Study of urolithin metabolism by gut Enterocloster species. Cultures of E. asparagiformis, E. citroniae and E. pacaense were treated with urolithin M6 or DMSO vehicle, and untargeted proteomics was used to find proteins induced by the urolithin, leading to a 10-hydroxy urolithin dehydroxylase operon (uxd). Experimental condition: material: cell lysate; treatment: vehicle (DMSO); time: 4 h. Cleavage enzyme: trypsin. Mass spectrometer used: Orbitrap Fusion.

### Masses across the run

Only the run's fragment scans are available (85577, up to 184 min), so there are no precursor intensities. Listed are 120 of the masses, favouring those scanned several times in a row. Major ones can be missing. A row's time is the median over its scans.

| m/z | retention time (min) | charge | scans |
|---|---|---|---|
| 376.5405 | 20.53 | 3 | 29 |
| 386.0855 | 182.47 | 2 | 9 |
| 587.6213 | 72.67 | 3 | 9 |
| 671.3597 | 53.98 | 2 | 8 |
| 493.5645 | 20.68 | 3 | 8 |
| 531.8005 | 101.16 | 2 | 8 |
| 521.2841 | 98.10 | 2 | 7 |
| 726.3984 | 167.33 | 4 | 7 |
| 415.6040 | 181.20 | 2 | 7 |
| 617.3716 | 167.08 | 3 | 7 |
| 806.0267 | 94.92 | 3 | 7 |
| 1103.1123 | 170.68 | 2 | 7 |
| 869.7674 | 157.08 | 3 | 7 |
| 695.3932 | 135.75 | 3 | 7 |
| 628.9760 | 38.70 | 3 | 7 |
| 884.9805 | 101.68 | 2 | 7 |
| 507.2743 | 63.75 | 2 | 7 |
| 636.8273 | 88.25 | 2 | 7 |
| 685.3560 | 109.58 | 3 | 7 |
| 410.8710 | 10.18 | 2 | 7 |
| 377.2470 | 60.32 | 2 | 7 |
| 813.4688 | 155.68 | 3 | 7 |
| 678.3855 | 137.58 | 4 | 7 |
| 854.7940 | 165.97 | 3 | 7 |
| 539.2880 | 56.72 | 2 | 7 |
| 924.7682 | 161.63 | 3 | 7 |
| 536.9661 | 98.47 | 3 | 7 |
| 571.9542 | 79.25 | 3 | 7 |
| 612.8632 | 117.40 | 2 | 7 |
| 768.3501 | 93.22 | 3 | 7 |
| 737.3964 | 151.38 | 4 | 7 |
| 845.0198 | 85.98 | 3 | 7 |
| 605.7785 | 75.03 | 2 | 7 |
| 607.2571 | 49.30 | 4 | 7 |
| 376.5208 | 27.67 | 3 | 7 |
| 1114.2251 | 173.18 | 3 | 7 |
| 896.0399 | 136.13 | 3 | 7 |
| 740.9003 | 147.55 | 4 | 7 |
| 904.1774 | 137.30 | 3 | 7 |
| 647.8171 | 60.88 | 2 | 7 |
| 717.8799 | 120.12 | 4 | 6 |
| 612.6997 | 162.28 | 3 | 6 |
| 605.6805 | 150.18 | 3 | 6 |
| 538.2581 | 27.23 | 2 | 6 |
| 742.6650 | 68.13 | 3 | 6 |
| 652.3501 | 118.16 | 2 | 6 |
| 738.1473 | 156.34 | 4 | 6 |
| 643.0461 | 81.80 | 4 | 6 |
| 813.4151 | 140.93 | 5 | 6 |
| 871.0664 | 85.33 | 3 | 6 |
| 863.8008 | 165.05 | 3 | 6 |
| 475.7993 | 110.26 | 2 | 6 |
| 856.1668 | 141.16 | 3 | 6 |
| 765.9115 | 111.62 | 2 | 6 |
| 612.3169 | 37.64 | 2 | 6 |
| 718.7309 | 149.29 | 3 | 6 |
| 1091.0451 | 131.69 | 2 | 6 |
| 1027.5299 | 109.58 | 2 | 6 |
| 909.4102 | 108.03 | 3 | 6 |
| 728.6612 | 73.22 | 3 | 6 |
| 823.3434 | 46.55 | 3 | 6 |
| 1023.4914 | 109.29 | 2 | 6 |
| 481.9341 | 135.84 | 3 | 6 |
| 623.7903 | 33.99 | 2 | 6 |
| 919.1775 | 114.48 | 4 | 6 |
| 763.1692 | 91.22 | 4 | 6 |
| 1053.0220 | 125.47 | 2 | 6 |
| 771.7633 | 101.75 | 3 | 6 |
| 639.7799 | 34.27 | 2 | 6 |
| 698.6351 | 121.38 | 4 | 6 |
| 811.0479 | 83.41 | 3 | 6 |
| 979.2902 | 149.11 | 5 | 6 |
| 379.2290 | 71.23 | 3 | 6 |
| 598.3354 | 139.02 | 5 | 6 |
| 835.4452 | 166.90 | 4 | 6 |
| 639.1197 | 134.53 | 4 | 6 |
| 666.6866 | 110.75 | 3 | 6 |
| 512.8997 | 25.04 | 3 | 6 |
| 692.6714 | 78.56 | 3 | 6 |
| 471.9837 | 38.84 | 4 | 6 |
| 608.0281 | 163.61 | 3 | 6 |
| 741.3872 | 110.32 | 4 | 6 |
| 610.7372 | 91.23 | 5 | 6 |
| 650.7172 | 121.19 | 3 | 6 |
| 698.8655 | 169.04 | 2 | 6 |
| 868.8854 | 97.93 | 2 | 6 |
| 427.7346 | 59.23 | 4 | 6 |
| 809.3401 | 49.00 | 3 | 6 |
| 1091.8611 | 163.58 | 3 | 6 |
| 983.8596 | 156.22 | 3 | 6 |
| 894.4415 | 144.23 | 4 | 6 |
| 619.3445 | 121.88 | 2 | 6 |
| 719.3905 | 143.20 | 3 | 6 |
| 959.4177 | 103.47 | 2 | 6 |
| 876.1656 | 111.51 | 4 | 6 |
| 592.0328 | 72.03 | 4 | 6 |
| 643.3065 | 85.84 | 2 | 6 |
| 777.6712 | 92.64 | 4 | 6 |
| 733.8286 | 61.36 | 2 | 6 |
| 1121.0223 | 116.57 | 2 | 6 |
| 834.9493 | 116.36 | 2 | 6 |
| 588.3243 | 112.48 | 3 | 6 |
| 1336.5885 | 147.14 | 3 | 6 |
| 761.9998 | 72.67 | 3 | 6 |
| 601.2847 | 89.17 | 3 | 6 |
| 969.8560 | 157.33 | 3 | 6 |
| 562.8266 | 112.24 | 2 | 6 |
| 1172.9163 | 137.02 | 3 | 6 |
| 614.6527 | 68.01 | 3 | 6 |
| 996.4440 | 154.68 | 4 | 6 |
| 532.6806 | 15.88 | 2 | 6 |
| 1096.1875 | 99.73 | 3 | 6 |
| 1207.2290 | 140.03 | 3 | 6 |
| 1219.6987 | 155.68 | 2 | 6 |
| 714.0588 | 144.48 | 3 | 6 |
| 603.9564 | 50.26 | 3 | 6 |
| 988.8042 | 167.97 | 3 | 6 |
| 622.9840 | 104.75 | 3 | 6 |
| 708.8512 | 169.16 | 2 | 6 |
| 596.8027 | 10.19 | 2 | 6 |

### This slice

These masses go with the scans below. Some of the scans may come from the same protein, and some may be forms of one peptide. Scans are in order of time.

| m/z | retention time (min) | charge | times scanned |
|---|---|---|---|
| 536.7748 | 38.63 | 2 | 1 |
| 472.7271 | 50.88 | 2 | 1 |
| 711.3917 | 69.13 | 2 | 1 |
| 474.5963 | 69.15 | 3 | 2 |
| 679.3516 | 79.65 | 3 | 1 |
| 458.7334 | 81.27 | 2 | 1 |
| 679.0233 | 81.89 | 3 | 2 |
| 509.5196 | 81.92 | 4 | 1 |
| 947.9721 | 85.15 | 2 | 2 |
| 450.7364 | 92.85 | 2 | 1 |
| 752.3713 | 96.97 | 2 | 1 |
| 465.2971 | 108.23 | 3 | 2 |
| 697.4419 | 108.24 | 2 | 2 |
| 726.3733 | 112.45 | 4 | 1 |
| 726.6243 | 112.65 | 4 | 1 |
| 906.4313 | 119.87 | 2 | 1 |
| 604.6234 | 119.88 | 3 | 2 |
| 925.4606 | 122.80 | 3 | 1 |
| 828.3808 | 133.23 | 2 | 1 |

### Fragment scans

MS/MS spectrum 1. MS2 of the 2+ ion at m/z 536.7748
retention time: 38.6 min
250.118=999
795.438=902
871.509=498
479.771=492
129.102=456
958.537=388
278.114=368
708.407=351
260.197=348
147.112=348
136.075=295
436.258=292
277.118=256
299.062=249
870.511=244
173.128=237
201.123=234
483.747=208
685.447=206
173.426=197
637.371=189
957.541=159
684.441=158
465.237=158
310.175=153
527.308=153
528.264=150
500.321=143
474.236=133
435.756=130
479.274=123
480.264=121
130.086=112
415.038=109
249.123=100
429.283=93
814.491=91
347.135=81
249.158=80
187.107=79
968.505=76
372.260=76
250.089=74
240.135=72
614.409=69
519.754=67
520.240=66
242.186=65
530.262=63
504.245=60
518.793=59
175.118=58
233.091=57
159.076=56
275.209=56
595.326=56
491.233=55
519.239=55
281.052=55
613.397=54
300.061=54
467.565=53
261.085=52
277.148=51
Peak assignments: 147.11 (y1 +K); 275.21 (y2 +K); 637.37 (y6); 708.41 (y7 +A); 795.44 (y8 +S); 278.11 (b2 +NY); 129.10 (y1-H2O); 130.09 (y1-NH3); 261.09 (b2-NH3); 347.14 (b3-H2O); 250.12 (a2); 528.26 (p-NH3²⁺); 136.08 (imm. Y)
Peptide: NYSAGSFAKK
ID confidence: 0.99
Other candidates: none
Source protein: Phosphoribosylaminoimidazole-succinocarboxamide synthase (purC, A0ABV1DBD9, Enterocloster hominis)

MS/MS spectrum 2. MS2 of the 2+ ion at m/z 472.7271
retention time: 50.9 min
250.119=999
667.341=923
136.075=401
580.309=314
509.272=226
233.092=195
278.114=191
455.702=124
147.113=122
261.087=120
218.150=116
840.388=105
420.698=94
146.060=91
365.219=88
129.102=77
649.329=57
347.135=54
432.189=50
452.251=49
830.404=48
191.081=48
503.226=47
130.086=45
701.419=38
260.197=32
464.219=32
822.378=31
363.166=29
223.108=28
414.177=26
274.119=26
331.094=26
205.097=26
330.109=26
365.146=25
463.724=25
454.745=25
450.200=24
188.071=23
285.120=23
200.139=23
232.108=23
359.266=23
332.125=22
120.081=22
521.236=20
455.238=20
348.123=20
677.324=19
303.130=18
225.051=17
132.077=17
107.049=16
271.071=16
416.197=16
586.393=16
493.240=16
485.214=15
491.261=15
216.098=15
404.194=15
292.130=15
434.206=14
Against scan 1, this peptide measures about 128.10 Da lighter. The peaks in common include that scan's b2 and y1. Moved by the same mass: that scan's y6 to 509.27 (y5 here), y7 to 580.31 (y6 here), y8 to 667.34 (y7 here).
Peak assignments: 147.11 (y1 +K); 218.15 (y2 +A); 365.22 (y3 +F); 452.25 (y4 +S); 509.27 (y5 +G); 580.31 (y6 +A); 667.34 (y7 +S); 830.40 (y8 +Y); 278.11 (b2 +NY); 365.15 (b3 +S); 129.10 (y1-H2O); 130.09 (y1-NH3); 200.14 (y2-H2O); 491.26 (y5-H2O); 649.33 (y7-H2O); 261.09 (b2-NH3); 347.14 (b3-H2O); 348.12 (b3-NH3); 250.12 (a2); 463.72 (p-H2O²⁺); 464.22 (p-NH3²⁺); 216.10 (internal SAG); 274.12 (internal GSF-H2O); 292.13 (internal GSF); 303.13 (internal SAGS); 363.17 (internal AGSF); 120.08 (imm. F); 136.08 (imm. Y)
Peptide: NYSAGSFAK
ID confidence: 0.99
Other candidates: none
Source protein: Phosphoribosylaminoimidazole-succinocarboxamide synthase (purC, A0ABV1DBD9, Enterocloster hominis)

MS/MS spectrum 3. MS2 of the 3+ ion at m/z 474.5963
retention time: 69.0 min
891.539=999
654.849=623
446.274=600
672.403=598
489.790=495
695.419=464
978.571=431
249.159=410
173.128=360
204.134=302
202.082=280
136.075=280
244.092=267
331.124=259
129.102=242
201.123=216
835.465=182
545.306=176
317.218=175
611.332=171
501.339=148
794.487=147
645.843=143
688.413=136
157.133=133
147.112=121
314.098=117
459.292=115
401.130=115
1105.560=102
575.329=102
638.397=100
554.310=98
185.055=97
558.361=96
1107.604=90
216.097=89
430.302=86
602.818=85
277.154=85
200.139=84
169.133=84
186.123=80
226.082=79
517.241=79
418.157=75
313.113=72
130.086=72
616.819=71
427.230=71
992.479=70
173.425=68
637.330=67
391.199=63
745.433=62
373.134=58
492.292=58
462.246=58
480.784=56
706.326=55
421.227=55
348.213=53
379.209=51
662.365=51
Peak assignments: 147.11 (y1 +K); 204.13 (y2 +G); 317.22 (y3 +L); 430.30 (y4 +L); 501.34 (y5 +A); 638.40 (y6 +H); 695.42 (y7 +G); 348.21 (y7²⁺); 794.49 (y8 +V); 891.54 (y9 +P); 446.27 (y9²⁺); 978.57 (y10 +S); 489.79 (y10²⁺); 1107.60 (y11 +E); 554.31 (y11²⁺); 611.33 (y12²⁺ +N); 654.85 (y13²⁺ +S); 201.12 (b2 +IS); 992.48 (b10); 1105.56 (b11 +L); 129.10 (y1-H2O); 130.09 (y1-NH3); 186.12 (y2-H2O); 480.78 (y10-H2O²⁺); 545.31 (y11-H2O²⁺); 602.82 (y12-NH3²⁺); 645.84 (y13-H2O²⁺); 173.13 (a2); 202.08 (internal SN); 216.10 (internal NE-CO); 226.08 (internal NE-H2O); 244.09 (internal NE); 313.11 (internal SNE-H2O); 331.12 (internal SNE); 379.21 (internal GHAL); 418.16 (internal SNES); 462.25 (internal PVGHA); 575.33 (internal PVGHAL)
Peptide: ISNESPVGHALLGK
ID confidence: 0.99
Other candidates: none
Source protein: Transcription elongation factor GreA (greA, C0D2S8, [Clostridium] asparagiforme)

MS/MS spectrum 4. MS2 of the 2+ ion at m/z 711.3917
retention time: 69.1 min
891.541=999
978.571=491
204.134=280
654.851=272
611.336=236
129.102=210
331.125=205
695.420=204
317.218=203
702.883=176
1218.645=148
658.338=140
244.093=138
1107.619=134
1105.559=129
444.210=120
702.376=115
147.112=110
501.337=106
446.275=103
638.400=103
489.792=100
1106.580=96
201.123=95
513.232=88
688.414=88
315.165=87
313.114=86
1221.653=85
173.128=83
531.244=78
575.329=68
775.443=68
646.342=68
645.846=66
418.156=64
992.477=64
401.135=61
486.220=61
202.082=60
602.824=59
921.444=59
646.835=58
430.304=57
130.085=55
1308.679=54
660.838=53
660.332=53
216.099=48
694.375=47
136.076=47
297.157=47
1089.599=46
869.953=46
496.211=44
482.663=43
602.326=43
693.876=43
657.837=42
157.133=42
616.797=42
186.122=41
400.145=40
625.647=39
Same neutral mass as scan 3, at another charge and at about the same time. Recurring here: that scan's y7, y9, y9²⁺, y10, y10²⁺, y11, y12²⁺ and y13²⁺.
Peak assignments: 147.11 (y1 +K); 204.13 (y2 +G); 317.22 (y3 +L); 430.30 (y4 +L); 501.34 (y5 +A); 638.40 (y6 +H); 695.42 (y7 +G); 891.54 (y9 +PV); 446.28 (y9²⁺); 978.57 (y10 +S); 489.79 (y10²⁺); 1107.62 (y11 +E); 1221.65 (y12 +N); 611.34 (y12²⁺); 1308.68 (y13 +S); 654.85 (y13²⁺); 201.12 (b2 +IS); 315.17 (b3 +N); 444.21 (b4 +E); 531.24 (b5 +S); 921.44 (b9); 992.48 (b10 +A); 1105.56 (b11 +L); 1218.65 (b12 +L); 129.10 (y1-H2O); 130.09 (y1-NH3); 186.12 (y2-H2O); 1089.60 (y11-H2O); 602.33 (y12-H2O²⁺); 602.82 (y12-NH3²⁺); 645.85 (y13-H2O²⁺); 646.34 (y13-NH3²⁺); 297.16 (b3-H2O); 513.23 (b5-H2O); 173.13 (a2); 702.38 (p-H2O²⁺); 702.88 (p-NH3²⁺); 202.08 (internal SN); 216.10 (internal NE-CO); 244.09 (internal NE); 313.11 (internal SNE-H2O); 331.13 (internal SNE); 418.16 (internal SNES); 575.33 (internal PVGHAL)
Peptide: ISNESPVGHALLGK
ID confidence: 0.99
Other candidates: none
Source protein: Transcription elongation factor GreA (greA, C0D2S8, [Clostridium] asparagiforme)

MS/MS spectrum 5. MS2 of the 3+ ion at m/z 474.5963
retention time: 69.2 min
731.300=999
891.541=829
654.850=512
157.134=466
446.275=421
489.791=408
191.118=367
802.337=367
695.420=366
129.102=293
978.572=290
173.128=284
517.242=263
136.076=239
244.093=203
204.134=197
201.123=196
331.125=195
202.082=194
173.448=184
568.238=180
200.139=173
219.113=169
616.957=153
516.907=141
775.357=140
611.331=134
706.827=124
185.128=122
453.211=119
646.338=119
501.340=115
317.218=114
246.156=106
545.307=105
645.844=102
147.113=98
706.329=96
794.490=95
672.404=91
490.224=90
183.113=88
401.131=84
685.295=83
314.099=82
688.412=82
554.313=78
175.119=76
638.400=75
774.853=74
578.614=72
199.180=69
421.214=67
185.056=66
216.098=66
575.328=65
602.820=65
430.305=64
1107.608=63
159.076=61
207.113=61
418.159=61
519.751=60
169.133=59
Same precursor as scan 3 and at about the same time. Shared peaks include scan 3's y9, y9²⁺, y10, y10²⁺, y11, y11²⁺, y12²⁺ and y13²⁺.
Peak assignments: 147.11 (y1 +K); 204.13 (y2 +G); 317.22 (y3 +L); 430.31 (y4 +L); 501.34 (y5 +A); 638.40 (y6 +H); 695.42 (y7 +G); 794.49 (y8 +V); 891.54 (y9 +P); 446.28 (y9²⁺); 978.57 (y10 +S); 489.79 (y10²⁺); 1107.61 (y11 +E); 554.31 (y11²⁺); 611.33 (y12²⁺ +N); 654.85 (y13²⁺ +S); 201.12 (b2 +IS); 129.10 (y1-H2O); 545.31 (y11-H2O²⁺); 602.82 (y12-NH3²⁺); 645.84 (y13-H2O²⁺); 646.34 (y13-NH3²⁺); 183.11 (b2-H2O); 173.13 (a2); 157.13 (internal AL-CO); 185.13 (internal AL); 202.08 (internal SN); 216.10 (internal NE-CO); 244.09 (internal NE); 331.13 (internal SNE); 418.16 (internal SNES); 575.33 (internal PVGHAL)
Peptide: ISNESPVGHALLGK
ID confidence: 0.99
Other candidates: none
Source protein: Transcription elongation factor GreA (greA, C0D2S8, [Clostridium] asparagiforme)

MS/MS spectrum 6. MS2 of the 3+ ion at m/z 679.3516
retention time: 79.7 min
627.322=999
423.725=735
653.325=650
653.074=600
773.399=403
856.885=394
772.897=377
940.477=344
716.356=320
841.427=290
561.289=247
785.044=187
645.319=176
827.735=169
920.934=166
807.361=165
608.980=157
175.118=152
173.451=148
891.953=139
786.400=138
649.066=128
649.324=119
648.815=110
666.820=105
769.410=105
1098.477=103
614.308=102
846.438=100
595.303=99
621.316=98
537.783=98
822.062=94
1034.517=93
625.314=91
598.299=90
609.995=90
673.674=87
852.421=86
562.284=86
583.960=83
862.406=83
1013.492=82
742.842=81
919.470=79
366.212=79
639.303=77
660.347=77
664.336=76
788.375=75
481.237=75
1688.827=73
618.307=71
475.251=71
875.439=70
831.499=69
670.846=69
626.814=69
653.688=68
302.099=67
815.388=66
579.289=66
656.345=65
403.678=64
Peak assignments: 175.12 (y1 +R); 366.21 (y6²⁺); 846.44 (y7 +D); 423.73 (y7²⁺); 481.24 (y8²⁺ +N(deam)); 537.78 (y9²⁺ +L); 666.82 (y11²⁺ +EE); 716.36 (y12²⁺ +V); 772.90 (y13²⁺ +L); 841.43 (y14²⁺ +H); 891.95 (y15²⁺ +T); 940.48 (y16²⁺ +P); 627.32 (y16³⁺); 660.35 (y17³⁺ +V); 653.33 (b12²⁺); 673.67 (p-NH3³⁺); 773.40 (y13²⁺ iso1)
Peptide: GVPTHLVEELN(deam)DRETAVR
ID confidence: 0.99
Other candidates: none
Source protein: Phosphoribosylaminoimidazole-succinocarboxamide synthase (purC, A0ABV1DBD9, Enterocloster hominis)

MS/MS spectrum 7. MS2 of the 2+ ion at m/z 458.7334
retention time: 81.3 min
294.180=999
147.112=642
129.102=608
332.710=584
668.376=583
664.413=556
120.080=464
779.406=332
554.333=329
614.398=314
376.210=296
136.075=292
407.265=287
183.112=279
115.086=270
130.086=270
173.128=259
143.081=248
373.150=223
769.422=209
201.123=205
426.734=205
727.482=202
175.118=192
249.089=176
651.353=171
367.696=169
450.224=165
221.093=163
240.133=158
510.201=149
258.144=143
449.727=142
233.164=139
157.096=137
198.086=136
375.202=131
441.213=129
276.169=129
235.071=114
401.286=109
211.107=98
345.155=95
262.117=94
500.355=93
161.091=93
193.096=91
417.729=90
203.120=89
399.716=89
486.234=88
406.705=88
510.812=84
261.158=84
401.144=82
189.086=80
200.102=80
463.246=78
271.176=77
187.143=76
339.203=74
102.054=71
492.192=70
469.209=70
Peak assignments: 147.11 (y1 +K); 294.18 (y2 +F); 407.27 (y3 +I); 554.33 (y4 +F); 668.38 (y5 +N); 769.42 (y6 +T); 249.09 (b2 +M(ox)T); 510.20 (b4 +NF); 129.10 (y1-H2O); 130.09 (y1-NH3); 276.17 (y2-H2O); 651.35 (y5-NH3); 376.21 (y6-H2O²⁺); 492.19 (b4-H2O); 221.09 (a2); 426.73 (p-CH4SO²⁺); 449.73 (p-H2O²⁺); 450.22 (p-NH3²⁺); 375.20 (internal NFI); 120.08 (imm. F)
Peptide: M(ox)TNFIFK
ID confidence: 0.99
Other candidates: none
Source protein: Phosphoribosylaminoimidazole-succinocarboxamide synthase (purC, A0ABV1DBD9, Enterocloster hominis)

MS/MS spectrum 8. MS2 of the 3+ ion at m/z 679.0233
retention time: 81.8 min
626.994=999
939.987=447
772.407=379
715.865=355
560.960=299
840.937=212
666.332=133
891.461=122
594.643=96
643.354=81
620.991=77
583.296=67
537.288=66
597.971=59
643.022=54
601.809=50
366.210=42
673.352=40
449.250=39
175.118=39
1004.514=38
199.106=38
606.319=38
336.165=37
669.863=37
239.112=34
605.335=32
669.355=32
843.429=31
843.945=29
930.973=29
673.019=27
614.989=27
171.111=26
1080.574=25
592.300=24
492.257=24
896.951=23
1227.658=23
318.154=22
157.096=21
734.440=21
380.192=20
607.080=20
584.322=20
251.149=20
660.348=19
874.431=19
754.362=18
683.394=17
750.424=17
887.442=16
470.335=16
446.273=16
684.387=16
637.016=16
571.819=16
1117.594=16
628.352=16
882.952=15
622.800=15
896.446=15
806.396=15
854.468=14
Relative to scan 6, this peptide measures about 0.98 Da lighter. Shared peaks include that scan's y1 and y6²⁺. Shifted by that mass, divided by the ion's charge: that scan's y9²⁺ to 537.29, y11²⁺ to 666.33, y12²⁺ to 715.87, y13²⁺ to 772.41, y14²⁺ to 840.94.
Peak assignments: 175.12 (y1 +R); 446.27 (y4 +TAV); 366.21 (y6²⁺ +RE); 537.29 (y9²⁺ +LND); 601.81 (y10²⁺ +E); 666.33 (y11²⁺ +E); 715.87 (y12²⁺ +V); 772.41 (y13²⁺ +L); 840.94 (y14²⁺ +H); 891.46 (y15²⁺ +T); 594.64 (y15³⁺); 939.99 (y16²⁺ +P); 626.99 (y16³⁺); 157.10 (b2 +GV); 492.26 (b5 +PTH); 605.34 (b6 +L); 930.97 (b17²⁺); 882.95 (y15-NH3²⁺); 673.02 (p-H2O³⁺); 673.35 (p-NH3³⁺); 171.11 (internal AV); 199.11 (internal PT); 239.11 (internal TH); 251.15 (internal HL); 318.15 (internal PTH-H2O); 336.17 (internal PTH); 449.25 (internal PTHL)
Peptide: GVPTHLVEELNDRETAVR
ID confidence: 0.99
Other candidates: none
Source protein: Phosphoribosylaminoimidazole-succinocarboxamide synthase (purC, A0ABV1DBD9, Enterocloster hominis)

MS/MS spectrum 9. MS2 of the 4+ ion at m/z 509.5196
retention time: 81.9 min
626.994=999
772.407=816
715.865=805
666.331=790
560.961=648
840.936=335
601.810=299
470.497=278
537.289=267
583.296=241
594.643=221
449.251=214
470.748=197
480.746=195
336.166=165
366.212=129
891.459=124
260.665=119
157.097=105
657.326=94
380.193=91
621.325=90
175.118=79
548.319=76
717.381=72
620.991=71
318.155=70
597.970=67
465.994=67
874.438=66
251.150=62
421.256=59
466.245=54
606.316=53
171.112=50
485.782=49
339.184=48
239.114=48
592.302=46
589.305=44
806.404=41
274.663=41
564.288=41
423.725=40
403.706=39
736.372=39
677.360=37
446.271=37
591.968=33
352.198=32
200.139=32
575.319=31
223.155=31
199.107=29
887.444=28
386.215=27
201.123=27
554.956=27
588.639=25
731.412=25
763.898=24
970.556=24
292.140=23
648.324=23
The same neutral mass as scan 8, in a different charge state and at about the same time. The peaks in common include that scan's y10²⁺, y11²⁺, y12²⁺, y13²⁺, y14²⁺, y15²⁺, y15³⁺ and y16³⁺.
Peak assignments: 175.12 (y1 +R); 446.27 (y4 +TAV); 575.32 (y5 +E); 731.41 (y6 +R); 366.21 (y6²⁺); 423.73 (y7²⁺ +D); 480.75 (y8²⁺ +N); 537.29 (y9²⁺ +L); 601.81 (y10²⁺ +E); 666.33 (y11²⁺ +E); 715.87 (y12²⁺ +V); 772.41 (y13²⁺ +L); 840.94 (y14²⁺ +H); 560.96 (y14³⁺); 891.46 (y15²⁺ +T); 594.64 (y15³⁺); 626.99 (y16³⁺ +P); 470.50 (y16⁴⁺); 157.10 (b2 +GV); 564.29 (b15³⁺); 620.99 (b17³⁺ +AV); 657.33 (y11-H2O²⁺); 763.90 (y13-NH3²⁺); 171.11 (internal AV); 199.11 (internal PT); 223.16 (internal HL-CO); 239.11 (internal TH); 251.15 (internal HL); 318.16 (internal PTH-H2O); 336.17 (internal PTH); 352.20 (internal THL); 449.25 (internal PTHL); 548.32 (internal PTHLV); 677.36 (internal PTHLVE); 470.75 (y16⁴⁺ iso1); 621.33 (b17³⁺ iso1)
Peptide: GVPTHLVEELNDRETAVR
ID confidence: 0.99
Other candidates: none
Source protein: Phosphoribosylaminoimidazole-succinocarboxamide synthase (purC, A0ABV1DBD9, Enterocloster hominis)

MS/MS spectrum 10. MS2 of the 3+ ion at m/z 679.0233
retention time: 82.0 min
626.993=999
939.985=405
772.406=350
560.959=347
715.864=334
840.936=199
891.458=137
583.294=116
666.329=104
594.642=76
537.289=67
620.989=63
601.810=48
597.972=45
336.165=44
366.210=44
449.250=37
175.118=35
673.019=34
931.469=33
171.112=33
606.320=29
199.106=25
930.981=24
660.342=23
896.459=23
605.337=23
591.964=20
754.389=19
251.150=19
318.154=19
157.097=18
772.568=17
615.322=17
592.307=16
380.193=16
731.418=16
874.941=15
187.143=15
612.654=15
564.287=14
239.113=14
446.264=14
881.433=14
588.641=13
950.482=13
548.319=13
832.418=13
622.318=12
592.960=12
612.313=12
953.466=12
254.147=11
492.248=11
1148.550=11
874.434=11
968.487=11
The same precursor as scan 8 and at about the same time. Recurring here: that scan's y11²⁺, y12²⁺, y13²⁺, y14²⁺, y15²⁺, y15³⁺, y16²⁺ and y16³⁺.
Peak assignments: 175.12 (y1 +R); 446.26 (y4 +TAV); 731.42 (y6 +RE); 366.21 (y6²⁺); 537.29 (y9²⁺ +LND); 601.81 (y10²⁺ +E); 666.33 (y11²⁺ +E); 715.86 (y12²⁺ +V); 772.41 (y13²⁺ +L); 840.94 (y14²⁺ +H); 891.46 (y15²⁺ +T); 594.64 (y15³⁺); 939.99 (y16²⁺ +P); 626.99 (y16³⁺); 157.10 (b2 +GV); 254.15 (b3 +P); 492.25 (b5 +TH); 605.34 (b6 +L); 881.43 (b16²⁺); 930.98 (b17²⁺ +V); 832.42 (y14-NH3²⁺); 931.47 (y16-NH3²⁺); 673.02 (p-H2O³⁺); 171.11 (internal AV); 199.11 (internal PT); 239.11 (internal TH); 251.15 (internal HL); 318.15 (internal PTH-H2O); 336.17 (internal PTH); 449.25 (internal PTHL); 548.32 (internal PTHLV)
Peptide: GVPTHLVEELNDRETAVR
ID confidence: 0.99
Other candidates: none
Source protein: Phosphoribosylaminoimidazole-succinocarboxamide synthase (purC, A0ABV1DBD9, Enterocloster hominis)

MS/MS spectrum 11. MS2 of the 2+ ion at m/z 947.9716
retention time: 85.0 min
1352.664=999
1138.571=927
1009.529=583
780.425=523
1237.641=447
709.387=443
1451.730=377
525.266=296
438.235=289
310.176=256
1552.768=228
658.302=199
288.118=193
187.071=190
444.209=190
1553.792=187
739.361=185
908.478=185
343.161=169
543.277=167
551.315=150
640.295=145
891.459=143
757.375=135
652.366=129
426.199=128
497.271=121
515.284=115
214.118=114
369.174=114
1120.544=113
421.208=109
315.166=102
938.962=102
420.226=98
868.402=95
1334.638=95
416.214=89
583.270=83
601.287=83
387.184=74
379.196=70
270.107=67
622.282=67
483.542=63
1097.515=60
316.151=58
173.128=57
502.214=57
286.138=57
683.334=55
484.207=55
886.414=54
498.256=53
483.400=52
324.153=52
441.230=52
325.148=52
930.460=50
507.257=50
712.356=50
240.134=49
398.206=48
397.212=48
Peak assignments: 310.18 (y2 +YK); 438.24 (y3 +Q); 551.32 (y4 +I); 652.37 (y5 +T); 709.39 (y6 +G); 780.43 (y7 +A); 908.48 (y8 +Q); 1009.53 (y9 +T); 1138.57 (y10 +E); 1237.64 (y11 +V); 1352.66 (y12 +D); 1451.73 (y13 +V); 214.12 (b3 +GVG); 343.16 (b4 +E); 444.21 (b5 +T); 543.28 (b6 +V); 658.30 (b7 +D); 757.38 (b8 +V); 886.41 (b9 +E); 420.23 (y3-H2O); 421.21 (y3-NH3); 891.46 (y8-NH3); 325.15 (b4-H2O); 426.20 (b5-H2O); 525.27 (b6-H2O); 640.30 (b7-H2O); 739.36 (b8-H2O); 868.40 (b9-H2O); 1097.52 (b11-H2O); 315.17 (a4); 416.21 (a5); 515.28 (a6); 938.96 (p-H2O²⁺); 187.07 (internal GE); 270.11 (internal GET-H2O); 286.14 (internal VGE); 288.12 (internal GET); 316.15 (internal TVD); 387.18 (internal VGET)
Peptide: GVGETVDVETQAGTIQYK
ID confidence: 0.99
Other candidates: none
Source protein: Transcription elongation factor GreA (greA, C0D2S8, [Clostridium] asparagiforme)

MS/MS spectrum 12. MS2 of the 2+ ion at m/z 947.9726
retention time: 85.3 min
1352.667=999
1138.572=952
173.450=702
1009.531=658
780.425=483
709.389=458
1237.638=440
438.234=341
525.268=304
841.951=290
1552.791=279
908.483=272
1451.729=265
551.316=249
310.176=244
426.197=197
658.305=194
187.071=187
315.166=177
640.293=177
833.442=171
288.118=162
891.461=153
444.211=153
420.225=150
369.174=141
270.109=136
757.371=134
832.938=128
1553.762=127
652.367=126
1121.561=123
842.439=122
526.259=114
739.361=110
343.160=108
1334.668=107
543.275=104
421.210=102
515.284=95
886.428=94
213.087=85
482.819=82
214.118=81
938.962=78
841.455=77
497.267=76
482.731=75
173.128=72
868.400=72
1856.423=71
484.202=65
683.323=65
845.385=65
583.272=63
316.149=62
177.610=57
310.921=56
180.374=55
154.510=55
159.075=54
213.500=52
The same precursor as scan 11 and at about the same time. Recurring here: that scan's y6, y7, y8, y9, y10, y11, y12 and y13.
Peak assignments: 310.18 (y2 +YK); 438.23 (y3 +Q); 551.32 (y4 +I); 652.37 (y5 +T); 709.39 (y6 +G); 780.43 (y7 +A); 908.48 (y8 +Q); 1009.53 (y9 +T); 1138.57 (y10 +E); 1237.64 (y11 +V); 1352.67 (y12 +D); 1451.73 (y13 +V); 1552.79 (y14 +T); 214.12 (b3 +GVG); 343.16 (b4 +E); 444.21 (b5 +T); 543.28 (b6 +V); 658.31 (b7 +D); 757.37 (b8 +V); 886.43 (b9 +E); 420.23 (y3-H2O); 421.21 (y3-NH3); 891.46 (y8-NH3); 1121.56 (y10-NH3); 1334.67 (y12-H2O); 426.20 (b5-H2O); 525.27 (b6-H2O); 640.29 (b7-H2O); 739.36 (b8-H2O); 868.40 (b9-H2O); 315.17 (a4); 515.28 (a6); 938.96 (p-H2O²⁺); 159.08 (internal GT); 187.07 (internal GE); 270.11 (internal GET-H2O); 288.12 (internal GET); 316.15 (internal TVD)
Peptide: GVGETVDVETQAGTIQYK
ID confidence: 0.99
Other candidates: none
Source protein: Transcription elongation factor GreA (greA, C0D2S8, [Clostridium] asparagiforme)

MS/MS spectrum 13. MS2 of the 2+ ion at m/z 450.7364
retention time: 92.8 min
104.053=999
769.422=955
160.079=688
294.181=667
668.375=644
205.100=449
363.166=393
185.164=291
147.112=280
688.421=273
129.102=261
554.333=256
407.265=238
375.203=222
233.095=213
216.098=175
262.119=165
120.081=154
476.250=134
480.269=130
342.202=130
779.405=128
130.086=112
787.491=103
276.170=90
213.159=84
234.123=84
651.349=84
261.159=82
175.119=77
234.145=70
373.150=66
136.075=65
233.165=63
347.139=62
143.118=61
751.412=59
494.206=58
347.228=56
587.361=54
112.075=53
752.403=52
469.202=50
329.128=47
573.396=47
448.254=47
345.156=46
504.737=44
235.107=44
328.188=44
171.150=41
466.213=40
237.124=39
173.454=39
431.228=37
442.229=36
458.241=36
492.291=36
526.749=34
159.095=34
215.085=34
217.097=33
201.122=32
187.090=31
Compared with scan 7, this peptide measures about 15.99 Da lighter. Shared peaks include scan 7's y1, y2, y3, y4, y5 and y6. Moved by the same mass: that scan's b2 to 233.10, b4 to 494.21.
Peak assignments: 147.11 (y1 +K); 294.18 (y2 +F); 407.27 (y3 +I); 554.33 (y4 +F); 668.38 (y5 +N); 769.42 (y6 +T); 233.10 (b2 +MT); 347.14 (b3 +N); 494.21 (b4 +F); 129.10 (y1-H2O); 130.09 (y1-NH3); 276.17 (y2-H2O); 651.35 (y5-NH3); 751.41 (y6-H2O); 752.40 (y6-NH3); 215.09 (b2-H2O); 329.13 (b3-H2O); 205.10 (a2); 466.21 (a4); 216.10 (internal TN); 233.17 (internal FI-CO); 234.12 (internal NF-CO); 261.16 (internal FI); 262.12 (internal NF); 345.16 (internal TNF-H2O); 363.17 (internal TNF); 375.20 (internal NFI); 476.25 (internal TNFI); 104.05 (imm. M); 120.08 (imm. F)
Peptide: MTNFIFK
ID confidence: 0.99
Other candidates: none
Source protein: Phosphoribosylaminoimidazole-succinocarboxamide synthase (purC, A0ABV1DBD9, Enterocloster hominis)

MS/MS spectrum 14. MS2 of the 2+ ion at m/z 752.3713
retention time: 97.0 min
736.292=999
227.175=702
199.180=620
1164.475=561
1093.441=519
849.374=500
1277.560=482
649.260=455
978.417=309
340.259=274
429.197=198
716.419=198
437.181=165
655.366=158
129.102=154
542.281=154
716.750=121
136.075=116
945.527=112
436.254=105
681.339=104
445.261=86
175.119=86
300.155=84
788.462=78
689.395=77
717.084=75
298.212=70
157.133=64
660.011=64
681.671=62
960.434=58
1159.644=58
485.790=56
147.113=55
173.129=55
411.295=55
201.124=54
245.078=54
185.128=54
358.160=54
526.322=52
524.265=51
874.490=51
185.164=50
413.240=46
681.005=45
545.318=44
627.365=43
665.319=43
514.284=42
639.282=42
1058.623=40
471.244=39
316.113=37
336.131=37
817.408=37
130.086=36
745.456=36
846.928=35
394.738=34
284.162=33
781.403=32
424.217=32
Peak assignments: 175.12 (y1 +R); 336.13 (y2 +C[+58.0055]); 437.18 (y3 +T); 649.26 (y5 +PD); 736.29 (y6 +S); 849.37 (y7 +I); 978.42 (y8 +E); 1093.44 (y9 +D); 1164.48 (y10 +A); 1277.56 (y11 +L); 639.28 (y11²⁺); 227.18 (b2 +II); 340.26 (b3 +L); 411.30 (b4 +A); 526.32 (b5 +D); 655.37 (b6 +E); 199.18 (a2); 627.37 (a6); 157.13 (internal LA-CO); 173.13 (internal IS-CO); 185.13 (internal LA); 201.12 (internal IS); 245.08 (internal DE); 298.21 (internal ILA); 300.16 (internal LAD); 316.11 (internal ADE); 358.16 (internal DEI); 413.24 (internal ILAD); 429.20 (internal LADE)
Peptide: IILADEISPDTC[+58.0055]R
ID confidence: 0.90
Other candidates: none
Source protein: Phosphoribosylaminoimidazole-succinocarboxamide synthase (purC, A0ABV1DBD9, Enterocloster hominis)

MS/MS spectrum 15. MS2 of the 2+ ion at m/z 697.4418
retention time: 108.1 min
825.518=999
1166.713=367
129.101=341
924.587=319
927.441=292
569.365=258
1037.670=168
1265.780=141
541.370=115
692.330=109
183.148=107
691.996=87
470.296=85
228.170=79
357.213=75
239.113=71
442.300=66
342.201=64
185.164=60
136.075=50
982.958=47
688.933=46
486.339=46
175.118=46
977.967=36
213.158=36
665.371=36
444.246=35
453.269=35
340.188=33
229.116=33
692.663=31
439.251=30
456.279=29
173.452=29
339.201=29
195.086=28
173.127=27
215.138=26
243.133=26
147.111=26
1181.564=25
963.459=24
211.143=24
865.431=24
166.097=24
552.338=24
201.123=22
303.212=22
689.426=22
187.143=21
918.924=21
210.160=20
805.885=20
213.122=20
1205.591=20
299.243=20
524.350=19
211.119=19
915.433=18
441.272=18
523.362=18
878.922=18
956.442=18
Peak assignments: 175.12 (y1 +R); 486.34 (y4 +VIV); 825.52 (y7 +PLE); 924.59 (y8 +V); 1037.67 (y9 +I); 1166.71 (y10 +E); 1265.78 (y11 +V); 228.17 (b2 +KV); 357.21 (b3 +E); 470.30 (b4 +I); 569.37 (b5 +V); 210.16 (b2-H2O); 211.14 (b2-NH3); 339.20 (b3-H2O); 340.19 (b3-NH3); 453.27 (b4-NH3); 552.34 (b5-NH3); 442.30 (a4); 541.37 (a5); 688.93 (p-NH3²⁺); 185.16 (internal IV-CO); 201.12 (internal VE-CO); 213.16 (internal IV); 215.14 (internal EI-CO); 229.12 (internal VE); 243.13 (internal EI); 342.20 (internal VEI); 439.25 (internal EIVP); 441.27 (internal VEIV)
Peptide: KVEIVPLEVIVR
ID confidence: 0.99
Other candidates: none
Source protein: Phosphoribosylaminoimidazole-succinocarboxamide synthase (purC, A0ABV1DBD9, Enterocloster hominis)

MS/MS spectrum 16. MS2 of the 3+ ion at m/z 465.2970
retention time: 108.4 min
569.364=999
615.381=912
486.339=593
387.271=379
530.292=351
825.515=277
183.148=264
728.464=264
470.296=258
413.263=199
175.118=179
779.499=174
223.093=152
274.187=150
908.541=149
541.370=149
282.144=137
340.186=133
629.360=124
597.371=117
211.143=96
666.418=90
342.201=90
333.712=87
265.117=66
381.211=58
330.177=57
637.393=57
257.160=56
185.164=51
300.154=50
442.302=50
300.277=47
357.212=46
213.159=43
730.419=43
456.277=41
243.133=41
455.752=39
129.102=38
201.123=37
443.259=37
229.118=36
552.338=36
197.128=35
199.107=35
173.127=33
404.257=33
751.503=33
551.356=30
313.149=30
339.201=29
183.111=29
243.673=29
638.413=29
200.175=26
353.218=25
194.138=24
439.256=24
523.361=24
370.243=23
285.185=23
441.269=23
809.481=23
The same neutral mass as scan 15, at another charge and at about the same time. Recurring here: scan 15's b3, b4, b5, y1, y4 and y7.
Peak assignments: 175.12 (y1 +R); 274.19 (y2 +V); 387.27 (y3 +I); 194.14 (y3²⁺); 486.34 (y4 +V); 243.67 (y4²⁺); 615.38 (y5 +E); 728.46 (y6 +L); 825.52 (y7 +P); 413.26 (y7²⁺); 357.21 (b3 +KVE); 470.30 (b4 +I); 569.36 (b5 +V); 285.19 (b5²⁺); 666.42 (b6 +P); 333.71 (b6²⁺); 779.50 (b7 +L); 908.54 (b8 +E); 257.16 (y2-NH3); 370.24 (y3-NH3); 597.37 (y5-H2O); 404.26 (y7-H2O²⁺); 211.14 (b2-NH3); 339.20 (b3-H2O); 340.19 (b3-NH3); 551.36 (b5-H2O); 552.34 (b5-NH3); 200.18 (a2); 442.30 (a4); 541.37 (a5); 751.50 (a7); 185.16 (internal IV-CO); 197.13 (internal VP); 201.12 (internal VE-CO); 213.16 (internal IV); 229.12 (internal VE); 243.13 (internal EI); 342.20 (internal VEI); 439.26 (internal EIVP); 441.27 (internal VEIV)
Peptide: KVEIVPLEVIVR
ID confidence: 0.99
Other candidates: none
Source protein: Phosphoribosylaminoimidazole-succinocarboxamide synthase (purC, A0ABV1DBD9, Enterocloster hominis)

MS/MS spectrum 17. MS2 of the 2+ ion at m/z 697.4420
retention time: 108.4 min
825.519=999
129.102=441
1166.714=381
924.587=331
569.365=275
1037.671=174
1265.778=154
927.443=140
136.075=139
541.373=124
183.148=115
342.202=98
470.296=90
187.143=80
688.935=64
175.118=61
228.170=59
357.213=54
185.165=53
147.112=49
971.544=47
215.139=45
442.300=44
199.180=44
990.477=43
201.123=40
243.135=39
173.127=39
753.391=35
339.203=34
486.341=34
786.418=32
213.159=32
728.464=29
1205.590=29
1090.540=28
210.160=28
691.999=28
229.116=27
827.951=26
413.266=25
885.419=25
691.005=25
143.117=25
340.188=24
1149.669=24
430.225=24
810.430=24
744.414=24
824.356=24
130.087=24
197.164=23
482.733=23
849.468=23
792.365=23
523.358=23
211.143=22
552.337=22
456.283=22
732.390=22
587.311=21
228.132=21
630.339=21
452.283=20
Same neutral mass as scan 16, at another charge and at about the same time. The peaks in common include that scan's b3, b4, b5, y1, y4, y6, y7 and y7²⁺.
Peak assignments: 175.12 (y1 +R); 486.34 (y4 +VIV); 728.46 (y6 +LE); 825.52 (y7 +P); 413.27 (y7²⁺); 924.59 (y8 +V); 1037.67 (y9 +I); 1166.71 (y10 +E); 1265.78 (y11 +V); 228.17 (b2 +KV); 357.21 (b3 +E); 470.30 (b4 +I); 569.37 (b5 +V); 210.16 (b2-H2O); 211.14 (b2-NH3); 339.20 (b3-H2O); 340.19 (b3-NH3); 452.28 (b4-H2O); 552.34 (b5-NH3); 442.30 (a4); 541.37 (a5); 688.94 (p-NH3²⁺); 185.17 (internal IV-CO); 201.12 (internal VE-CO); 213.16 (internal IV); 215.14 (internal EI-CO); 229.12 (internal VE); 243.14 (internal EI); 342.20 (internal VEI)
Peptide: KVEIVPLEVIVR
ID confidence: 0.99
Other candidates: none
Source protein: Phosphoribosylaminoimidazole-succinocarboxamide synthase (purC, A0ABV1DBD9, Enterocloster hominis)

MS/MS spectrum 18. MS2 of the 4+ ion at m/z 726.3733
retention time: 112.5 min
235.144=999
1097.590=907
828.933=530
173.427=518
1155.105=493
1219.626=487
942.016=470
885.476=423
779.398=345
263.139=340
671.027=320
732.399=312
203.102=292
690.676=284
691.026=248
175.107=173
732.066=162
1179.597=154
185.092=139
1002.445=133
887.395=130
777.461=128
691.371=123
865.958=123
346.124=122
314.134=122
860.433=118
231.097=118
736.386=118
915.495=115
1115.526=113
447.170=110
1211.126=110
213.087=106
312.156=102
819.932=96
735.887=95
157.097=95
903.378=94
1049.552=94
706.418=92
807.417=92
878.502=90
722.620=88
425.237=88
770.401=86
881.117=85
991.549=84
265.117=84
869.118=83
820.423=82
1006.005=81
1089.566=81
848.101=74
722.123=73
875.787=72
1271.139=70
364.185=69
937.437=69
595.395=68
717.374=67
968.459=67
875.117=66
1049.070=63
Peak assignments: 706.42 (y6); 777.46 (y7 +A); 878.50 (y8 +T); 1179.60 (y11 +DDA); 735.89 (y13²⁺ +YK); 779.40 (y14²⁺ +S); 828.93 (y15²⁺ +V); 885.48 (y16²⁺ +I); 942.02 (y17²⁺ +L); 991.55 (y18²⁺ +V); 1049.07 (y19²⁺ +D); 1097.59 (y20²⁺ +P); 732.07 (y20³⁺); 1155.11 (y21²⁺ +D); 770.40 (y21³⁺); 1219.63 (y22²⁺ +E); 263.14 (b2 +VY); 364.19 (b3 +T); 819.93 (y15-H2O²⁺); 820.42 (y15-NH3²⁺); 1211.13 (y22-NH3²⁺); 903.38 (b8-H2O); 1002.45 (b9-H2O); 1115.53 (b10-H2O); 968.46 (b17-H2O²⁺); 235.14 (a2); 722.12 (p-NH3⁴⁺); 175.11 (internal TT-CO); 185.09 (internal DP-CO); 203.10 (internal TT); 213.09 (internal DP); 231.10 (internal TE); 265.12 (internal YT); 312.16 (internal PDV); 346.12 (internal TED); 425.24 (internal PDVL); 447.17 (internal TTED); 732.40 (y20³⁺ iso1); 736.39 (y13²⁺ iso1)
Peptide: VYTTEDPDVLIVSYKDDATAFNGLKK
ID confidence: 0.99
Other candidates: none
Source protein: Phosphoribosylaminoimidazole-succinocarboxamide synthase (purC, A0ABV1DBD9, Enterocloster hominis)

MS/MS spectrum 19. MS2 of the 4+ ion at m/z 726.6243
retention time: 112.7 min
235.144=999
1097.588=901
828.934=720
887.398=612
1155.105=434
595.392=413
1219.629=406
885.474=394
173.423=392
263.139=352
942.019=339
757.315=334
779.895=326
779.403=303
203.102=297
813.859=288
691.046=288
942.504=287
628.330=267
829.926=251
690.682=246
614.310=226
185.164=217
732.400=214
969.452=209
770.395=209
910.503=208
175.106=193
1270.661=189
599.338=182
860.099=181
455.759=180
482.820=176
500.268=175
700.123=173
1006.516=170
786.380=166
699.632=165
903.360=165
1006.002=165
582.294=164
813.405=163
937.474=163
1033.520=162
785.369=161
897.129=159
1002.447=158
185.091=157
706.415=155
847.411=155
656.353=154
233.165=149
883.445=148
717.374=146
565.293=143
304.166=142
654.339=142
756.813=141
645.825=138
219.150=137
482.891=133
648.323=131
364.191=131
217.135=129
Peak assignments: 706.42 (y6); 654.34 (y12²⁺); 779.40 (y14²⁺ +SY); 828.93 (y15²⁺ +V); 885.47 (y16²⁺ +I); 942.02 (y17²⁺ +L); 1097.59 (y20²⁺ +PDV); 1155.11 (y21²⁺ +D); 770.40 (y21³⁺); 1219.63 (y22²⁺ +E); 813.41 (y22³⁺); 263.14 (b2 +VY); 364.19 (b3 +T); 903.36 (b8-H2O); 1002.45 (b9-H2O); 235.14 (a2)
Peptide: VYTTEDPDVLIVSYKDDATAFNGLKK selected as M+1
ID confidence: 0.90
Other candidates: none
Source protein: Phosphoribosylaminoimidazole-succinocarboxamide synthase (purC, A0ABV1DBD9, Enterocloster hominis)

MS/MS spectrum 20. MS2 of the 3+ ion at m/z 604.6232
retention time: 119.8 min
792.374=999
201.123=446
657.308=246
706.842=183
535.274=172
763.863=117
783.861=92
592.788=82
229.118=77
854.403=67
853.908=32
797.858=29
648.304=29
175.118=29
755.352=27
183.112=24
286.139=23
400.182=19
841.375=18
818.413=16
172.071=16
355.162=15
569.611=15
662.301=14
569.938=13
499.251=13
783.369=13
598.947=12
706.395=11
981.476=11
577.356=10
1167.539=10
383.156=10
Peak assignments: 175.12 (y1 +R); 577.36 (y4 +VFR); 706.40 (y5 +E); 535.27 (y8²⁺ +AYE); 592.79 (y9²⁺ +D); 657.31 (y10²⁺ +E); 706.84 (y11²⁺ +V); 763.86 (y12²⁺ +N); 792.37 (y13²⁺ +G); 229.12 (b2 +DL); 286.14 (b3 +G); 400.18 (b4 +N); 499.25 (b5 +V); 818.41 (y6-NH3); 981.48 (y7-NH3); 1167.54 (y9-NH3); 648.30 (y10-H2O²⁺); 755.35 (y12-NH3²⁺); 783.37 (y13-H2O²⁺); 783.86 (y13-NH3²⁺); 383.16 (b4-NH3); 201.12 (a2); 598.95 (p-NH3³⁺); 172.07 (internal GN)
Peptide: DLGNVEDAYEEVFRR
ID confidence: 0.99
Other candidates: none
Source protein: Phosphoribosylaminoimidazole-succinocarboxamide synthase (purC, A0ABV1DBD9, Enterocloster hominis)

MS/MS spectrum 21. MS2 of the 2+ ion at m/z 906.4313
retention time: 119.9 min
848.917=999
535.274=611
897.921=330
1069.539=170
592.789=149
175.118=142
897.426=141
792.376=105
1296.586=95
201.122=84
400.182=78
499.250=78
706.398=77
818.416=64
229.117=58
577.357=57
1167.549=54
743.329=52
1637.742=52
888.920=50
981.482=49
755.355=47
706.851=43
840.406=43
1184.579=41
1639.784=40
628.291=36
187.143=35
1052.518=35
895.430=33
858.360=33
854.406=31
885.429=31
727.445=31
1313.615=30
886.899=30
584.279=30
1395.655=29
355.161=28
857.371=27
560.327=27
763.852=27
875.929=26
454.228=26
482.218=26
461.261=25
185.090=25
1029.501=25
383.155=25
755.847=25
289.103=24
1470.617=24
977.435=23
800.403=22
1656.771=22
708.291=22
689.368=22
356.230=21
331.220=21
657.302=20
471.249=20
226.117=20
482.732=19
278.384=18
The same neutral mass as scan 20, in a different charge state and at about the same time. Shared peaks include scan 20's y4, y5, y8²⁺, y9²⁺, y10²⁺, y11²⁺, y12²⁺ and y13²⁺.
Peak assignments: 175.12 (y1 +R); 331.22 (y2 +R); 577.36 (y4 +VF); 706.40 (y5 +E); 1069.54 (y8 +AYE); 535.27 (y8²⁺); 1184.58 (y9 +D); 592.79 (y9²⁺); 1313.62 (y10 +E); 657.30 (y10²⁺); 706.85 (y11²⁺ +V); 763.85 (y12²⁺ +N); 792.38 (y13²⁺ +G); 848.92 (y14²⁺ +L); 229.12 (b2 +DL); 400.18 (b4 +GN); 499.25 (b5 +V); 628.29 (b6 +E); 743.33 (b7 +D); 977.44 (b9 +AY); 1637.74 (b14); 461.26 (y3-NH3); 560.33 (y4-NH3); 689.37 (y5-NH3); 818.42 (y6-NH3); 981.48 (y7-NH3); 1052.52 (y8-NH3); 1167.55 (y9-NH3); 584.28 (y9-NH3²⁺); 1296.59 (y10-NH3); 1395.66 (y11-NH3); 755.36 (y12-NH3²⁺); 840.41 (y14-NH3²⁺); 383.16 (b4-NH3); 482.22 (b5-NH3); 201.12 (a2); 897.43 (p-H2O²⁺); 897.92 (p-NH3²⁺)
Peptide: DLGNVEDAYEEVFRR
ID confidence: 0.99
Other candidates: none
Source protein: Phosphoribosylaminoimidazole-succinocarboxamide synthase (purC, A0ABV1DBD9, Enterocloster hominis)

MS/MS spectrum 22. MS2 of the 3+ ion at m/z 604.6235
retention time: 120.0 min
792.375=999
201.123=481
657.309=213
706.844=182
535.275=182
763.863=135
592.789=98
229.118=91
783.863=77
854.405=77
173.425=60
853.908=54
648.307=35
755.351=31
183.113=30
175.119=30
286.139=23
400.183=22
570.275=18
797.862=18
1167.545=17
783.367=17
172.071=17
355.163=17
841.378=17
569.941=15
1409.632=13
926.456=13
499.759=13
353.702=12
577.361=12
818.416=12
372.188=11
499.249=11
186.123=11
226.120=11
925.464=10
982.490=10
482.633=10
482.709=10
Same neutral mass as scan 21, at another charge and at about the same time. Recurring here: that scan's y1, y4, y8²⁺, y9²⁺, y10²⁺, y11²⁺, y12²⁺ and y13²⁺.
Peak assignments: 175.12 (y1 +R); 577.36 (y4 +VFR); 353.70 (y5²⁺ +E); 499.76 (y7²⁺ +YE); 535.28 (y8²⁺ +A); 592.79 (y9²⁺ +D); 657.31 (y10²⁺ +E); 706.84 (y11²⁺ +V); 763.86 (y12²⁺ +N); 792.38 (y13²⁺ +G); 229.12 (b2 +DL); 286.14 (b3 +G); 400.18 (b4 +N); 499.25 (b5 +V); 818.42 (y6-NH3); 1167.55 (y9-NH3); 648.31 (y10-H2O²⁺); 755.35 (y12-NH3²⁺); 783.37 (y13-H2O²⁺); 783.86 (y13-NH3²⁺); 201.12 (a2); 372.19 (a4); 172.07 (internal GN)
Peptide: DLGNVEDAYEEVFRR
ID confidence: 0.99
Other candidates: none
Source protein: Phosphoribosylaminoimidazole-succinocarboxamide synthase (purC, A0ABV1DBD9, Enterocloster hominis)

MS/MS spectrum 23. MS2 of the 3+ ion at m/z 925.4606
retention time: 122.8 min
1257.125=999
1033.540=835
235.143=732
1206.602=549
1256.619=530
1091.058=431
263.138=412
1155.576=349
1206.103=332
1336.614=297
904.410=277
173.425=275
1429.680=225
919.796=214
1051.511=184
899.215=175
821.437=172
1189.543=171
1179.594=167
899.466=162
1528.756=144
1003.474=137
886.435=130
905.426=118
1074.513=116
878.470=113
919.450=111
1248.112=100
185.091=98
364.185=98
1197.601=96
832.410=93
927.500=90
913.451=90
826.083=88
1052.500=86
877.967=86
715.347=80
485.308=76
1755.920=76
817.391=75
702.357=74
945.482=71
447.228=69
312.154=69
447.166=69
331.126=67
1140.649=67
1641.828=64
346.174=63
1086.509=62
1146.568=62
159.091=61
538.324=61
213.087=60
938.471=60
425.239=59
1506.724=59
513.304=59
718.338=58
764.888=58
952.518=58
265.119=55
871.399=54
Against scan 18, the neutral mass is about 128.10 Da lighter. Shared peaks include that scan's b2 and b3. Moved by the same mass, divided by the ion's charge: scan 18's y11 to 1051.51 (y10 here), y14²⁺ to 715.35 (y13²⁺ here), y15²⁺ to 764.89 (y14²⁺ here), y17²⁺ to 877.97 (y16²⁺ here), y18²⁺ to 927.50 (y17²⁺ here).
Peak assignments: 1051.51 (y10); 1179.59 (y11 +K); 1429.68 (y13 +SY); 715.35 (y13²⁺); 1528.76 (y14 +V); 764.89 (y14²⁺); 1641.83 (y15 +I); 877.97 (y16²⁺ +L); 927.50 (y17²⁺ +V); 1033.54 (y19²⁺ +PD); 1091.06 (y20²⁺ +D); 1155.58 (y21²⁺ +E); 1206.10 (y22²⁺ +T); 1256.62 (y23²⁺ +T); 263.14 (b2 +VY); 364.19 (b3 +T); 1146.57 (y21-H2O²⁺); 1248.11 (y23-NH3²⁺); 346.17 (b3-H2O); 235.14 (a2); 919.45 (p-H2O³⁺); 185.09 (internal DP-CO); 213.09 (internal DP); 265.12 (internal YT); 312.15 (internal PDV); 425.24 (internal PDVL); 538.32 (internal PDVLI); 878.47 (y16²⁺ iso1); 1206.60 (y22²⁺ iso1); 1257.13 (y23²⁺ iso1)
Peptide: VYTTEDPDVLIVSYKDDATAFNGLK
ID confidence: 0.99
Other candidates: none
Source protein: Phosphoribosylaminoimidazole-succinocarboxamide synthase (purC, A0ABV1DBD9, Enterocloster hominis)

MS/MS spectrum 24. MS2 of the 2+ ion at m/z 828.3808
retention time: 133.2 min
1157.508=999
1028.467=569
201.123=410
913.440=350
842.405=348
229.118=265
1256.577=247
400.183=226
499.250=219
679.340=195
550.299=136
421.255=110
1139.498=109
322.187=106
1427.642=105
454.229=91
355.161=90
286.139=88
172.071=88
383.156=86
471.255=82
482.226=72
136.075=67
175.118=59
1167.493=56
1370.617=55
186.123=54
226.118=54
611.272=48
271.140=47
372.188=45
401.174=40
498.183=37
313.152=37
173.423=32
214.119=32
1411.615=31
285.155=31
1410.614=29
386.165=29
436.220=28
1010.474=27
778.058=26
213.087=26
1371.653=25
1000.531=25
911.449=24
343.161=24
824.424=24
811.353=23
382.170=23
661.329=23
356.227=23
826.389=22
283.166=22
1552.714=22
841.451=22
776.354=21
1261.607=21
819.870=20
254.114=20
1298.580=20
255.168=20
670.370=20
Compared with scan 20, the neutral mass is about 156.10 Da lighter. Shared peaks include scan 20's b2, b3, b4, b5 and y1. Shifted by that mass: scan 20's y4 to 421.26 (y3 here), y5 to 550.30 (y4 here).
Peak assignments: 175.12 (y1 +R); 322.19 (y2 +F); 421.26 (y3 +V); 550.30 (y4 +E); 679.34 (y5 +E); 842.41 (y6 +Y); 913.44 (y7 +A); 1028.47 (y8 +D); 1157.51 (y9 +E); 1256.58 (y10 +V); 1370.62 (y11 +N); 1427.64 (y12 +G); 229.12 (b2 +DL); 286.14 (b3 +G); 400.18 (b4 +N); 499.25 (b5 +V); 661.33 (y5-H2O); 1139.50 (y9-H2O); 1410.61 (y12-NH3); 382.17 (b4-H2O); 383.16 (b4-NH3); 482.23 (b5-NH3); 611.27 (b6-NH3); 201.12 (a2); 372.19 (a4); 471.26 (a5); 819.87 (p-NH3²⁺); 172.07 (internal GN); 186.12 (internal NV-CO); 214.12 (internal NV); 271.14 (internal GNV); 285.16 (internal LGN); 343.16 (internal NVE); 136.08 (imm. Y); 1411.62 (y12-NH3 iso1)
Peptide: DLGNVEDAYEEVFR
ID confidence: 0.99
Other candidates: none
Source protein: Phosphoribosylaminoimidazole-succinocarboxamide synthase (purC, A0ABV1DBD9, Enterocloster hominis)

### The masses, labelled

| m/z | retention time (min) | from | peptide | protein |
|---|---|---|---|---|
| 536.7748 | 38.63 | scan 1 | NYSAGSFAKK | purC |
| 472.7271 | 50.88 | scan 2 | NYSAGSFAK | purC |
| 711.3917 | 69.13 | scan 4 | ISNESPVGHALLGK | greA |
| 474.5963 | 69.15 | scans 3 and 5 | ISNESPVGHALLGK | greA |
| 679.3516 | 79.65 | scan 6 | GVPTHLVEELN(deam)DRETAVR | purC |
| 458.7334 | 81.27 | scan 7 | M(ox)TNFIFK | purC |
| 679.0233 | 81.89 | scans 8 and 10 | GVPTHLVEELNDRETAVR | purC |
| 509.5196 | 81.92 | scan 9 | GVPTHLVEELNDRETAVR | purC |
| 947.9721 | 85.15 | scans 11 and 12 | GVGETVDVETQAGTIQYK | greA |
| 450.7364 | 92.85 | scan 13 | MTNFIFK | purC |
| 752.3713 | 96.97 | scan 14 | IILADEISPDTC[+58.0055]R | purC |
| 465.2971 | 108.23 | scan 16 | KVEIVPLEVIVR | purC |
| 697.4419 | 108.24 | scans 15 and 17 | KVEIVPLEVIVR | purC |
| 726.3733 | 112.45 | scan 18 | VYTTEDPDVLIVSYKDDATAFNGLKK | purC |
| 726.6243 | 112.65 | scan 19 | VYTTEDPDVLIVSYKDDATAFNGLKK selected as M+1 | purC |
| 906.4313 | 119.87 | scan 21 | DLGNVEDAYEEVFRR | purC |
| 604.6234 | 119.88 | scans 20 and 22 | DLGNVEDAYEEVFRR | purC |
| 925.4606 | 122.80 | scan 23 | VYTTEDPDVLIVSYKDDATAFNGLK | purC |
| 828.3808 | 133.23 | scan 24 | DLGNVEDAYEEVFR | purC |

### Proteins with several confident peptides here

- Scans 1, 2, 6, 7, 8, 9, 10, 13, 14, 15, 16, 17, 18, 19, 20, 21, 22, 23 and 24: 10 peptides of Phosphoribosylaminoimidazole-succinocarboxamide synthase (purC, A0ABV1DBD9, Enterocloster hominis). These scans cover residues 15-40, 53-59, 65-104, 187-199 and 217-231 of its 235 residues.
- Scans 3, 4, 5, 11 and 12: 2 peptides of Transcription elongation factor GreA (greA, C0D2S8, [Clostridium] asparagiforme). These scans cover residues 121-152 of its 160 residues.